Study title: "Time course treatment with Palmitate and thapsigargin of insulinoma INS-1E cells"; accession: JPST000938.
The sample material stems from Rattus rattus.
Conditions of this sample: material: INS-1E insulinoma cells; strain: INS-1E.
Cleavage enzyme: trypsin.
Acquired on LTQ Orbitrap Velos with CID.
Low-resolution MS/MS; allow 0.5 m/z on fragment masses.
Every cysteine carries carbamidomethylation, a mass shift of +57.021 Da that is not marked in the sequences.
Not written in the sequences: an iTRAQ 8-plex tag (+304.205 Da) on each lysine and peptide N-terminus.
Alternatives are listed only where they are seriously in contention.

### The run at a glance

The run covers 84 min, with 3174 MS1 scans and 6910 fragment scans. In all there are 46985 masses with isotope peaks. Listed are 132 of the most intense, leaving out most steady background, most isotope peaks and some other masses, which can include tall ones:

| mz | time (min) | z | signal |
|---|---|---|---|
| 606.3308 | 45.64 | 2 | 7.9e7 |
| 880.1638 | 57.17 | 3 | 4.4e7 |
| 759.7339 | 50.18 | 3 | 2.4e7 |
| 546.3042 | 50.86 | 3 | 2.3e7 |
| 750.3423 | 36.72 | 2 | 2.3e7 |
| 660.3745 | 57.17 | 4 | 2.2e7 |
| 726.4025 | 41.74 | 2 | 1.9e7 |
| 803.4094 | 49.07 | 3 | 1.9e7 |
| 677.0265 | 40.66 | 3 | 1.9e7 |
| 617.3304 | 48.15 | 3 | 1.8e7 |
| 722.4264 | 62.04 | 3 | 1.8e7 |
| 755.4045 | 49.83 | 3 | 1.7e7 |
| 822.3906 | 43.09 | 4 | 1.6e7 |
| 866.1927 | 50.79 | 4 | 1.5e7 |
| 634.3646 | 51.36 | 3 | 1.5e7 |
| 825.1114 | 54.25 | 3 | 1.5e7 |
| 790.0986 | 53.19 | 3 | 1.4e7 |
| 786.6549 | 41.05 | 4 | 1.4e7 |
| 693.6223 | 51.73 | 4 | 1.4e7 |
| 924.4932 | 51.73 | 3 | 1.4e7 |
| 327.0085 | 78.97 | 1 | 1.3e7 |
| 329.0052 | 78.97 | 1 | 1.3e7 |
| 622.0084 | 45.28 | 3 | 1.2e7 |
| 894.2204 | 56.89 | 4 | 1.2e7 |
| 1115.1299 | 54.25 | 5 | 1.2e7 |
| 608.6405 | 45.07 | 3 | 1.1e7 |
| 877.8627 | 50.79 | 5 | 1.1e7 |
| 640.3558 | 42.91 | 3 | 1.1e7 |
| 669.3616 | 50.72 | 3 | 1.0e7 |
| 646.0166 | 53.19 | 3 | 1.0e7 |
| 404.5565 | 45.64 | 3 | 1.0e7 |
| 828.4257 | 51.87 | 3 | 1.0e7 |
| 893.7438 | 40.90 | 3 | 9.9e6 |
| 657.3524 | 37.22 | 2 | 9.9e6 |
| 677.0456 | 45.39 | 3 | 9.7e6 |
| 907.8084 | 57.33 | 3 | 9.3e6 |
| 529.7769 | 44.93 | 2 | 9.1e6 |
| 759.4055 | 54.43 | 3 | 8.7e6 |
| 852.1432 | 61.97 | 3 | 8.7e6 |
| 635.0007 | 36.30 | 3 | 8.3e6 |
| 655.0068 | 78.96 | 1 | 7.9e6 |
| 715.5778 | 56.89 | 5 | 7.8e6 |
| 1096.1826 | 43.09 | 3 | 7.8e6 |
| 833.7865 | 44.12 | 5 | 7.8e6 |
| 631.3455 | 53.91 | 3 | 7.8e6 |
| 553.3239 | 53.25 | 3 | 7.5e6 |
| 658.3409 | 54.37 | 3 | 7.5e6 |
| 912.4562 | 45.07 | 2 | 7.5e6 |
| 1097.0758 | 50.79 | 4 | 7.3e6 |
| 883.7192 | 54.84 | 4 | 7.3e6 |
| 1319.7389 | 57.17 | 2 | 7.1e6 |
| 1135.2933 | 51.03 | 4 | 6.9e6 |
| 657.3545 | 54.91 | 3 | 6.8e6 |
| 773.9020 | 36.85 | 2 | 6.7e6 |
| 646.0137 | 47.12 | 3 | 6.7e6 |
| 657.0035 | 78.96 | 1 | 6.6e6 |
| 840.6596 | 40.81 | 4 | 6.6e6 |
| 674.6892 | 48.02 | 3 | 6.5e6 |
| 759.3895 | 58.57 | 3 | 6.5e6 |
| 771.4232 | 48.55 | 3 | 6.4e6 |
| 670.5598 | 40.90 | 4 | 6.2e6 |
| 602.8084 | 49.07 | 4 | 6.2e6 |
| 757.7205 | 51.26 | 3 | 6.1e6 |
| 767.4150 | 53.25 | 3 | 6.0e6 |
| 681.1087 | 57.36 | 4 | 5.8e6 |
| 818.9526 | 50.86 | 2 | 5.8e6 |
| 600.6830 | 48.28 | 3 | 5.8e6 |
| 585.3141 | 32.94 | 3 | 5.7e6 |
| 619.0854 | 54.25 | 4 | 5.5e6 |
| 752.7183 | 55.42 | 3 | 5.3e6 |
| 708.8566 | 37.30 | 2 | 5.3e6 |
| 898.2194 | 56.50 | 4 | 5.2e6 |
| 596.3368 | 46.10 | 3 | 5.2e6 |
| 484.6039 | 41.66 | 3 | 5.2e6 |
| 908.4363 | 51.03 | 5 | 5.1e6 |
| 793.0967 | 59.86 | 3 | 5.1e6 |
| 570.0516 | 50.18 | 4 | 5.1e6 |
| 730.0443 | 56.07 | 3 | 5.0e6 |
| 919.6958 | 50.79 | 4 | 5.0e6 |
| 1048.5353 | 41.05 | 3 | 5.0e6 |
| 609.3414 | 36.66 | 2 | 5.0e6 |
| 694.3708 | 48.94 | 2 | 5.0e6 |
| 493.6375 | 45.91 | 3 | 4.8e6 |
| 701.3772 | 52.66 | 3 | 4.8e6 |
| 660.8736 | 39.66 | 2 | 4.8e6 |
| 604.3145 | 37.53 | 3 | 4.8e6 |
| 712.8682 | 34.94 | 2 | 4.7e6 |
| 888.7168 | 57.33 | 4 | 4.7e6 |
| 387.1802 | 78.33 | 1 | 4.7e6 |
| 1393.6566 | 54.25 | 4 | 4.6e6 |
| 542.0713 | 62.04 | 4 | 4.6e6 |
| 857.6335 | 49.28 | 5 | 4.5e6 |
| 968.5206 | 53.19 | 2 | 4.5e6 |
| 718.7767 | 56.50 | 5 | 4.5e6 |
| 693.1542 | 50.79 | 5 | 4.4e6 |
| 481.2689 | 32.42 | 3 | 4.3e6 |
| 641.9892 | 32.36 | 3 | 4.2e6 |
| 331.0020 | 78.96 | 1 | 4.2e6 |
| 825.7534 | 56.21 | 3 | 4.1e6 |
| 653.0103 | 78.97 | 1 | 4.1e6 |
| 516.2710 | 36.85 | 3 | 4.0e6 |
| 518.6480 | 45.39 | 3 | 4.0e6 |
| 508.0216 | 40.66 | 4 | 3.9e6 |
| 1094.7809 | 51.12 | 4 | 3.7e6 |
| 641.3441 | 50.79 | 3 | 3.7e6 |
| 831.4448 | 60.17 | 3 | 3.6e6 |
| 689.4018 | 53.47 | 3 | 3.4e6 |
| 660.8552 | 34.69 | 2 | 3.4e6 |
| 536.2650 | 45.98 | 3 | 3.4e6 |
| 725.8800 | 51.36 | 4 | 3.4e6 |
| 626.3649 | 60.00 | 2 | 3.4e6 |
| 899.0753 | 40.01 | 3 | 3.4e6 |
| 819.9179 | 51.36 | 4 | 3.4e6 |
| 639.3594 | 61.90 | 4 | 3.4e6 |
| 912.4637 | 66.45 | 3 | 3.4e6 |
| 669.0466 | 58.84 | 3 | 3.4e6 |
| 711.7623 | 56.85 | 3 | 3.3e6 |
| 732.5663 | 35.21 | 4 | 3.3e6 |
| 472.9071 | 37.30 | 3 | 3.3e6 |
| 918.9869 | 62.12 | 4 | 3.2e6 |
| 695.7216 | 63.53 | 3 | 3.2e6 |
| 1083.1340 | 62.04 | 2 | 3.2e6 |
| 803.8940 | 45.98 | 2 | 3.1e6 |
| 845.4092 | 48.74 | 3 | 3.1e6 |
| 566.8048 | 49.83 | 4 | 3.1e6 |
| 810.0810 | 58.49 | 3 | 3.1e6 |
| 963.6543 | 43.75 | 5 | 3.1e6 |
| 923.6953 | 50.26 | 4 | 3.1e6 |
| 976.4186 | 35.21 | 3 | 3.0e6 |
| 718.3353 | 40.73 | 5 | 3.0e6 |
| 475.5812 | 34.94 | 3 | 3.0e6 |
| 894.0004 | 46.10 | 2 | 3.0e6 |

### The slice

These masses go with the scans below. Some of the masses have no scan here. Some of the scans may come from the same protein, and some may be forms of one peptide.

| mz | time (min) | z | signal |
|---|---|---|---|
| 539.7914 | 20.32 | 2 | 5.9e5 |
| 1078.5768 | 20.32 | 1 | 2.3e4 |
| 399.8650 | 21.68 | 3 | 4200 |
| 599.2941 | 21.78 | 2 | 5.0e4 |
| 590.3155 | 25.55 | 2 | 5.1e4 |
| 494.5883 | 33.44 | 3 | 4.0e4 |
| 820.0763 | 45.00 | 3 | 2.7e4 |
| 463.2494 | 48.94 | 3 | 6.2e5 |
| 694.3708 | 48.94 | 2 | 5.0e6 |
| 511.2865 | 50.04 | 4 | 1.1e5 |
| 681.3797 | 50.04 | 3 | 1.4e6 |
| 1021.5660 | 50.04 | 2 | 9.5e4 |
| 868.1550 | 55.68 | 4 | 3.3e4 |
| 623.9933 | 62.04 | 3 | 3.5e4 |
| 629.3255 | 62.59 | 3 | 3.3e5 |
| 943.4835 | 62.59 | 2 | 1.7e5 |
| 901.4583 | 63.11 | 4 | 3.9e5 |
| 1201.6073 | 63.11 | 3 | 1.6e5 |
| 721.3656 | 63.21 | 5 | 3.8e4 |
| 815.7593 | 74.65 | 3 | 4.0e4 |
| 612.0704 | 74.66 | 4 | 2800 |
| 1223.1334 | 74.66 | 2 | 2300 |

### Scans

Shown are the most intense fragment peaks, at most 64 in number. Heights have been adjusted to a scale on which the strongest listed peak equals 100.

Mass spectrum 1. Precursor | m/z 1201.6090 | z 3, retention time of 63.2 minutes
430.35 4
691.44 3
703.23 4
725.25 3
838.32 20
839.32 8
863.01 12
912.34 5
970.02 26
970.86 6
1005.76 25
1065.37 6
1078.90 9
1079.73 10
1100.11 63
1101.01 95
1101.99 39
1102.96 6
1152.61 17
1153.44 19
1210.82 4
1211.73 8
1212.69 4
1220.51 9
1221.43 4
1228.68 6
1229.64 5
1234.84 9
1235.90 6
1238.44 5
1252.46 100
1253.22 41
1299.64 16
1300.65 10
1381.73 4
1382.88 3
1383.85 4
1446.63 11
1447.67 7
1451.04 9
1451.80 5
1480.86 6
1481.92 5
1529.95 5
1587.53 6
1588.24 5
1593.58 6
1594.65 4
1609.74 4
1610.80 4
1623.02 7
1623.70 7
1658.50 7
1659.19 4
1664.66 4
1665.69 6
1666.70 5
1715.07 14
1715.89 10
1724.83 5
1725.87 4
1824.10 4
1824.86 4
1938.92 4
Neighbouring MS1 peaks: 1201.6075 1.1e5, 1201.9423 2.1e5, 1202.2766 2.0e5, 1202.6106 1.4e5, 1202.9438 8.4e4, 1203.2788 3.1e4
Best match: LHLGIPEAVFVEDVDAFM(+15.99)AQPGNESADAALR
Reliability: 99%
Peak labels: y4 430.35; y7 703.23; y12 1228.68; y13 1299.64; y14 1446.63; y16 1664.66; b4 725.25; b5 838.32; b10 1381.73; b10^2 691.44; b11 1480.86; b12 1609.74; b13 1724.83; b13^2 863.01; b14 1824.10; b15 1938.92; b15^2 970.02; b16^2 1005.76; b17^2 1078.90; b18^2 1152.61; b20^2 1252.46; b24^2 1451.04; b26^2 1529.95; b27^2 1587.53; b28^2 1623.02; b29^2 1658.50; b30^2 1715.07; y12-NH3 1211.73; b9 or y23^2 1234.84; b5+i 839.32; y12-NH3+i 1212.69; y12+i 1229.64; b10+i 1382.88; y14+i 1447.67; b11+i 1481.92; b12+i 1610.80; b13+i 1725.87

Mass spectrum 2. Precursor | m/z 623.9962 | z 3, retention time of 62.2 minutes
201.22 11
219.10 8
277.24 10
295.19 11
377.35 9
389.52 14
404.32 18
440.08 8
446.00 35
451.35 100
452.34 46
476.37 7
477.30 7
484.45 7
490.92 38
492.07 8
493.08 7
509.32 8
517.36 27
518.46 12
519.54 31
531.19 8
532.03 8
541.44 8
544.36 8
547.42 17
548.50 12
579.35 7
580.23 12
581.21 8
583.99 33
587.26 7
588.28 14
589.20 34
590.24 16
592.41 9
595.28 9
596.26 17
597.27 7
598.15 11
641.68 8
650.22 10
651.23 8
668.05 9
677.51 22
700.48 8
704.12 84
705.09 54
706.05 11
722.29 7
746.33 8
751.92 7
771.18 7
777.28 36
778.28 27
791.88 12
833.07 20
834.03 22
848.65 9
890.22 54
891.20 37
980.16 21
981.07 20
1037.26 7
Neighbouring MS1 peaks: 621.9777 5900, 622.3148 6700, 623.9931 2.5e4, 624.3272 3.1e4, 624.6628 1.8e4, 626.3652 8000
Best match: VLPYIFEDPDW(+15.99)R
Reliability: 65%
Could also be: VLPYIFEDP(+15.99)DWR [10%]
Peak labels (best match): y4 589.20; y4^2 295.19; y5 704.12; y6 833.07; y7 980.16; y7^2 490.92; y8^2 547.42; y10^2 677.51; b2 517.36; b4 777.28; b5 890.22; b6^2 519.54; b7^2 583.99; b8^2 641.68; b11^2 848.65; b3-H2O 596.26; b2+i 518.46; y4+i 590.24; b3-H2O+i 597.27; b5+i 891.20

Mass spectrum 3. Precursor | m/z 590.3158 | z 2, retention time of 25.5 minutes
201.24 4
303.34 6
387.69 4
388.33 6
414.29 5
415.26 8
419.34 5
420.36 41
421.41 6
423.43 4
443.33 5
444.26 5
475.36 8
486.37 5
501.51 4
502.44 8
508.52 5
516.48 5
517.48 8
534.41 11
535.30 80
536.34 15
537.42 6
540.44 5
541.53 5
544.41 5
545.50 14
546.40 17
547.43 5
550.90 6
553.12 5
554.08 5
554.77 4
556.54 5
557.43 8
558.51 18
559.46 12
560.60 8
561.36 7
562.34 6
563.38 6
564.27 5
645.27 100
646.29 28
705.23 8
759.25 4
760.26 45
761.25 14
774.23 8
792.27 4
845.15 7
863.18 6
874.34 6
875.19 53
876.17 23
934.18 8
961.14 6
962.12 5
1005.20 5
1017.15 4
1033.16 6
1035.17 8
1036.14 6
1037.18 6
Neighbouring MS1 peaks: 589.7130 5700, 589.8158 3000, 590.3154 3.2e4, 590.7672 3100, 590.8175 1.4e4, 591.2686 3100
Best match: DDGLSAAAR
Reliability: 99%
Peak labels: y7 645.27; y8 760.26; b1 420.36; b2 535.30; b4 705.23; b5 792.27; b7 934.18; b5-H2O 774.23; b1+i 421.41; b2+i 536.34; y7+i 646.29; y8+i 761.25

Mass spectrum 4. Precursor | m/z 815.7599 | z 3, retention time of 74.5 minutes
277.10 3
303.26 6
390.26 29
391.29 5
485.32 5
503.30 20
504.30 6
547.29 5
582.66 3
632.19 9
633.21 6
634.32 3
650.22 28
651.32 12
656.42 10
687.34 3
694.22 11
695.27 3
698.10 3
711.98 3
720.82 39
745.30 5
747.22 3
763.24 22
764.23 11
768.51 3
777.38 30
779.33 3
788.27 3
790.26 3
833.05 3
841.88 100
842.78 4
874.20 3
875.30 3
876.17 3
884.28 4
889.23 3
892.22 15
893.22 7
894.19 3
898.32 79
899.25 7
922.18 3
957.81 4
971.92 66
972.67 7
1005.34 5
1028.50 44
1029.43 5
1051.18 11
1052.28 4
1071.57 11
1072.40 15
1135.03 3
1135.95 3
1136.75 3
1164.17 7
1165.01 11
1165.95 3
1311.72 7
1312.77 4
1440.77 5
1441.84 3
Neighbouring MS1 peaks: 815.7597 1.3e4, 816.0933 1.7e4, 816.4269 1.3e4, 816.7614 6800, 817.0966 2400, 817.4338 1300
Best match: NQFIDELM(+15.99)ELEIFLSQR
Reliability: 99%
Peak labels: y3 390.26; y5 650.22; y6 763.24; y7 892.22; b2 547.29; b3 694.22; b5 922.18; b6 1051.18; b8^2 656.42; b9^2 720.82; b10^2 777.38; b11^2 841.88; b12^2 898.32; b13^2 971.92; b14^2 1028.50; b15^2 1072.40; b16^2 1135.95; y6-H2O 745.30; y7-NH3 875.30; b4-NH3 790.26; y4 or y8^2 503.30; y5-H2O or y10-H2O^2 632.19; y3+i 391.29; y5+i 651.32; b3+i 695.27; y6+i 764.23; y7+i 893.22; b6+i 1052.28

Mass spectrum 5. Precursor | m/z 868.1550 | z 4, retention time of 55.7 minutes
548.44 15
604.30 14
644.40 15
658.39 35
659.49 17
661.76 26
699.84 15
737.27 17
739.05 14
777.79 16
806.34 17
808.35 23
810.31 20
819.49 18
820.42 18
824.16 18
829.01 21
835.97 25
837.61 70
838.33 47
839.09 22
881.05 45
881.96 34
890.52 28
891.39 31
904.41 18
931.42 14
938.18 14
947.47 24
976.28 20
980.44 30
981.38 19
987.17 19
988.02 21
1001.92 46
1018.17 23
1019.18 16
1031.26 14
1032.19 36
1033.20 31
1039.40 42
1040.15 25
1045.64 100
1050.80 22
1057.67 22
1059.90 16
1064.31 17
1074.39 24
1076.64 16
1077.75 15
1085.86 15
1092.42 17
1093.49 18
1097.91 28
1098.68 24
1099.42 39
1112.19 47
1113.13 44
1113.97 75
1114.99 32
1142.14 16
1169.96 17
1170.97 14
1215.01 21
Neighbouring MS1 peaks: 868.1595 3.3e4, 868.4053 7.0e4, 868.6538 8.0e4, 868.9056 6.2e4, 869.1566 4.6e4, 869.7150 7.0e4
Best match: unidentified

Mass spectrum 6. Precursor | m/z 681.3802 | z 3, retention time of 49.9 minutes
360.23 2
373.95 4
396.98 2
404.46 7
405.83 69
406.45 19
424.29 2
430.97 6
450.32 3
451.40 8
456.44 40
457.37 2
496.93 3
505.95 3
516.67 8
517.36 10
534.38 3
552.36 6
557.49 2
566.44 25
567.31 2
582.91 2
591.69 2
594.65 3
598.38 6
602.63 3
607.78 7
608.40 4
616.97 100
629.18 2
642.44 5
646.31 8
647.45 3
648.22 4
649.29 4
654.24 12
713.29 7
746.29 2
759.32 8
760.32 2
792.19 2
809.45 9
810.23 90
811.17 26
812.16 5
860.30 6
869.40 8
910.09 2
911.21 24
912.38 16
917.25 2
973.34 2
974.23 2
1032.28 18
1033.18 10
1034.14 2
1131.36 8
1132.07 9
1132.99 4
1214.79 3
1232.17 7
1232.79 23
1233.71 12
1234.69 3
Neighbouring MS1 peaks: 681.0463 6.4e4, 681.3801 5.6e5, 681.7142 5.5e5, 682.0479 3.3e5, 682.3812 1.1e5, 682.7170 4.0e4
Best match: VIELTGDVTPDM(+15.99)K
Reliability: 99%
Peak labels: y1 451.40; y2 598.38; y3 713.29; y4 810.23; y4^2 405.83; y5 911.21; y5^2 456.44; y6^2 505.95; y9^2 642.44; b2 517.36; b3 646.31; b4 759.32; b5 860.30; b7 1032.28; b7^2 516.67; b8 1131.36; b8^2 566.44; b9 1232.79; b9^2 616.97; b9-H2O^2 607.78; b3+i 647.45; b4+i 760.32; y4+i 811.17; y5+i 912.38; b7+i 1033.18; b9+i 1233.71

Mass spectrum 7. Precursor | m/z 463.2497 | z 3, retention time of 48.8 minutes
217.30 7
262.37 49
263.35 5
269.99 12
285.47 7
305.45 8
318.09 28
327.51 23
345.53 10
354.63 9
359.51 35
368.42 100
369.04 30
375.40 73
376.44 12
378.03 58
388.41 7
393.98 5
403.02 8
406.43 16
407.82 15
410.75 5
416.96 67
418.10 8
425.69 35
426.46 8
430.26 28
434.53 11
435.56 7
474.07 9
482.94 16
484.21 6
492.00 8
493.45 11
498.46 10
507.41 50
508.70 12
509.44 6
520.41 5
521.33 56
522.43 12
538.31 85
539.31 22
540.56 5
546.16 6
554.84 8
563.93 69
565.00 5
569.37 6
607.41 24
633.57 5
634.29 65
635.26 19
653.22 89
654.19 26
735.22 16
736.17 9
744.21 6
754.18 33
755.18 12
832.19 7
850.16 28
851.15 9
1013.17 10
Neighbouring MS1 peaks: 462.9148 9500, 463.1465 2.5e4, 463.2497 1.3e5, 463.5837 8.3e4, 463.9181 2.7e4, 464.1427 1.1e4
Best match: TDLTDYLSR
Reliability: 99%
Peak labels: y2 262.37; y3 375.40; y4 538.31; y4^2 269.99; y5 653.22; y5^2 327.51; y6 754.18; y7^2 434.53; y8^2 492.00; b2 521.33; b3 634.29; b4 735.22; b4^2 368.42; b5^2 425.69; b6^2 507.41; b7^2 563.93; b8^2 607.41; b5-H2O^2 416.96; b6-H2O^2 498.46; b7-H2O^2 554.84; y5-H2O^2 or b3^2 318.09; y6^2 or a1 378.03; y3+i 376.44; b2+i 522.43; y4+i 539.31; b3+i 635.26; y5+i 654.19; b4+i 736.17; y6+i 755.18

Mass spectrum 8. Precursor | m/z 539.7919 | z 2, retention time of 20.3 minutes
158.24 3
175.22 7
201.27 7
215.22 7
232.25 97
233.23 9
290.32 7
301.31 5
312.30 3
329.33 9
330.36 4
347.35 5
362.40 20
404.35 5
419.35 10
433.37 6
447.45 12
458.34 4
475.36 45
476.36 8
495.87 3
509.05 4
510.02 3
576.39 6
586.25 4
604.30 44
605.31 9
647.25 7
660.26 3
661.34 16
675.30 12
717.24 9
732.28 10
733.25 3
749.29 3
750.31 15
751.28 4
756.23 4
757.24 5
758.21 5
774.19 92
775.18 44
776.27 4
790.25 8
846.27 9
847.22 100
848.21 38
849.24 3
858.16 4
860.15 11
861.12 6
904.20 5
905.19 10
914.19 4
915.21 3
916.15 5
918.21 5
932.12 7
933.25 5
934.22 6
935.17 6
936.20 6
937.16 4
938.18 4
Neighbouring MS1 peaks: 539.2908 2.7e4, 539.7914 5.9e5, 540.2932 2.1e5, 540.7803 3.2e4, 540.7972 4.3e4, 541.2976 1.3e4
Best match: GLEAGN(+0.98)GR
Reliability: 99%
Peak labels: y1 175.22; y2 232.25; y3 347.35; y4 404.35; y7 717.24; b1 362.40; b4 675.30; b5 732.28; b6 847.22; y2-NH3 215.22; y3-H2O 329.33; a2 447.45; a3 576.39; b2 or y5 475.36; y6 or b3 604.30; b5+i 733.25; b6+i 848.21

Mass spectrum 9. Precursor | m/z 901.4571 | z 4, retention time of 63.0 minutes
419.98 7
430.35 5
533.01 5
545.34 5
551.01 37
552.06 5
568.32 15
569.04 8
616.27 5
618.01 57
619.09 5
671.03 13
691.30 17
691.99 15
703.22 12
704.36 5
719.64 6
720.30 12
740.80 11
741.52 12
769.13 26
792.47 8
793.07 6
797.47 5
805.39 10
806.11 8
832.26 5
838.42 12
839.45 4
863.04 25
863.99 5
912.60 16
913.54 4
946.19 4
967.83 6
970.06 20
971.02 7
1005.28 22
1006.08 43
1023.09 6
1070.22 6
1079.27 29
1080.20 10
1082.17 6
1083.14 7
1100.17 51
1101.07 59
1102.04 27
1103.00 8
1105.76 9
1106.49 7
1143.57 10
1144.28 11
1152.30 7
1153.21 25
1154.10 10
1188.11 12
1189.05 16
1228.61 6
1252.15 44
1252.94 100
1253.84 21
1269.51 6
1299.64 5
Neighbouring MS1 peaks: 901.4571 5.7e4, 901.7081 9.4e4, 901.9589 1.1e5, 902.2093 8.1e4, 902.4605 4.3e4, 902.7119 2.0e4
Same neutral mass as scan 1, in a different charge state and at about the same time. The peaks in common include that scan's b13^2, b15^2, b17^2, b20^2, y4, y7, y12 and y13.
Best match: LHLGIPEAVFVEDVDAFM(+15.99)AQPGNESADAALR
Reliability: 99%
Peak labels: y4 430.35; y5 545.34; y6 616.27; y7 703.22; y8 832.26; y11^2 551.01; y12 1228.61; y13 1299.64; y15^2 797.47; b5 838.42; b5^2 419.98; b7^2 533.01; b8^2 568.32; b9^2 618.01; b10^2 691.30; b11^2 740.80; b12^2 805.39; b13^2 863.04; b14^2 912.60; b15^2 970.06; b17^2 1079.27; b19^2 1188.11; b20^2 1252.15; b17-H2O^2 1070.22; b18-H2O^2 1143.57; y7+i 704.36; b5+i 839.45

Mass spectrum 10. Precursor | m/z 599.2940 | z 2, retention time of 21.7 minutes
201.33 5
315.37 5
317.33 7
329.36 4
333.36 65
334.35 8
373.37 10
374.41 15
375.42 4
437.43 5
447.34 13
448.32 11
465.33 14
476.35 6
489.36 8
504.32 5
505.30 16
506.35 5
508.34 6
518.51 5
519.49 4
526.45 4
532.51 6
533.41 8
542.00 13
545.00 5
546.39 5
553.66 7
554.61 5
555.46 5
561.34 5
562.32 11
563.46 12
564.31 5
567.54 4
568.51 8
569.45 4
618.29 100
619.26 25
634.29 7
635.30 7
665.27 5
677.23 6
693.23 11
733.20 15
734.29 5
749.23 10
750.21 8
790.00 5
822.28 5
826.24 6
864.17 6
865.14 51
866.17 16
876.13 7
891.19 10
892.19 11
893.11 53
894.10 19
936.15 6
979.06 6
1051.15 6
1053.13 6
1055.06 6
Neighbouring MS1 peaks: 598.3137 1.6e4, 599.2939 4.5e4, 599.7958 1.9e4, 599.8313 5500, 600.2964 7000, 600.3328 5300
Best match: CDIGDASR
Reliability: 99%
Peak labels: y3 333.36; y5 505.30; y6 618.29; y7 733.20; b1 465.33; b3 693.23; b5 865.14; b2-H2O 562.32; a3 665.27; y5+i 506.35; y6+i 619.26; y7+i 734.29; b5+i 866.17

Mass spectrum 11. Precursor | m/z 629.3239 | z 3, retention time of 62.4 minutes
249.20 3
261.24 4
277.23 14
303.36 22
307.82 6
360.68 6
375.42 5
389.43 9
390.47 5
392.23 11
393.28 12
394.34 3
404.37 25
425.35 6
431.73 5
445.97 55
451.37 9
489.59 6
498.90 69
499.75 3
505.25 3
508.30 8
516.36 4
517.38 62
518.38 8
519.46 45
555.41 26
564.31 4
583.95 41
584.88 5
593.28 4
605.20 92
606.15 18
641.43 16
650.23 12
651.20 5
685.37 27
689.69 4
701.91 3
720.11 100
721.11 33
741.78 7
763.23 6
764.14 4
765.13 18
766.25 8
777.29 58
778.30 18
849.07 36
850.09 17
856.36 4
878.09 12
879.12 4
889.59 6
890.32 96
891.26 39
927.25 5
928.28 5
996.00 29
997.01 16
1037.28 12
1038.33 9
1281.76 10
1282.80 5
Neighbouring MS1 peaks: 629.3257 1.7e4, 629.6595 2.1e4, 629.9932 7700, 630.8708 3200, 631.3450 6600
Best match: VLPYIFEDPDW(+31.99)R
Reliability: 90%
Peak labels: y4 605.20; y4^2 303.36; y5 720.11; y5^2 360.68; y6 849.07; y7 996.00; y7^2 498.90; y8^2 555.41; y10^2 685.37; y11^2 741.78; b2 517.38; b4 777.29; b5 890.32; b6 1037.28; b6^2 519.46; b7^2 583.95; b8 1281.76; b8^2 641.43; b9^2 689.69; b11^2 856.36; y7-H2O^2 489.59; b2+i 518.38; y4+i 606.15; y5+i 721.11; b4+i 778.30; y6+i 850.09; b5+i 891.26; y7+i 997.01; b6+i 1038.33; b8+i 1282.80

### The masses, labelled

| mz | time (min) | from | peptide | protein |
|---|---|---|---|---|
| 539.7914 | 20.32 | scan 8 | GLEAGN(+0.98)GR | Vbp1 |
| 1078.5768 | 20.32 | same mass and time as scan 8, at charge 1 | GLEAGN(+0.98)GR | Vbp1 |
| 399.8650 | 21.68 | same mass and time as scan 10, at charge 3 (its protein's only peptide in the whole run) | CDIGDASR | Tut4 (rests on one peptide) |
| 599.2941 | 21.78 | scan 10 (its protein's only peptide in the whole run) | CDIGDASR | Tut4 (rests on one peptide) |
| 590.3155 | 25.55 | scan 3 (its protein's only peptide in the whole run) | DDGLSAAAR | Serf2 (rests on one peptide) |
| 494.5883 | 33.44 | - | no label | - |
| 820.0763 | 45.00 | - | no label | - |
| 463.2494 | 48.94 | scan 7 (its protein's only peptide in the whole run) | TDLTDYLSR | Uqcrc1 (rests on one peptide) |
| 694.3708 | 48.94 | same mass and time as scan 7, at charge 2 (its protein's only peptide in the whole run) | TDLTDYLSR | Uqcrc1 (rests on one peptide) |
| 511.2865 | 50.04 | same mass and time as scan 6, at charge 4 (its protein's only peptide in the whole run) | VIELTGDVTPDM(+15.99)K | Ascc3 (rests on one peptide) |
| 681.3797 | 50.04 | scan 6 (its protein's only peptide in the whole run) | VIELTGDVTPDM(+15.99)K | Ascc3 (rests on one peptide) |
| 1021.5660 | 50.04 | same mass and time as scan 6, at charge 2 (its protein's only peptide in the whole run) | VIELTGDVTPDM(+15.99)K | Ascc3 (rests on one peptide) |
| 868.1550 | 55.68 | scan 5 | no label | - |
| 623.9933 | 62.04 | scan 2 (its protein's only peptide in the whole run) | VLPYIFEDPDW(+15.99)R (uncertain) | Hid1, if the peptide is right (rests on one peptide) |
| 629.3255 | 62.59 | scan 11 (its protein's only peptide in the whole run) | VLPYIFEDPDW(+31.99)R | Hid1 (rests on one peptide) |
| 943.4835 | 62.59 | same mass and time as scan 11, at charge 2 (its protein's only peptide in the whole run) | VLPYIFEDPDW(+31.99)R | Hid1 (rests on one peptide) |
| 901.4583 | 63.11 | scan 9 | LHLGIPEAVFVEDVDAFM(+15.99)AQPGNESADAALR | Vbp1 |
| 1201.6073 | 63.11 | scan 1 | LHLGIPEAVFVEDVDAFM(+15.99)AQPGNESADAALR | Vbp1 |
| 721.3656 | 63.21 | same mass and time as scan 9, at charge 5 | LHLGIPEAVFVEDVDAFM(+15.99)AQPGNESADAALR | Vbp1 |
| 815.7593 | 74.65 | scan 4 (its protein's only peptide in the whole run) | NQFIDELM(+15.99)ELEIFLSQR | Cdk5rap3 (rests on one peptide) |
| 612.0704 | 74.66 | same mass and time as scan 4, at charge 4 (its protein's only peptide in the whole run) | NQFIDELM(+15.99)ELEIFLSQR | Cdk5rap3 (rests on one peptide) |
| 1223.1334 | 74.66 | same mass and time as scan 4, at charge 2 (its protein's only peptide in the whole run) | NQFIDELM(+15.99)ELEIFLSQR | Cdk5rap3 (rests on one peptide) |

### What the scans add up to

- Scans 1, 8 and 9: 2 peptides of Prefoldin subunit 3 (Vbp1, A6KU95, Rattus norvegicus). These scans cover residues 9-16 and 18-48 of its 172 residues.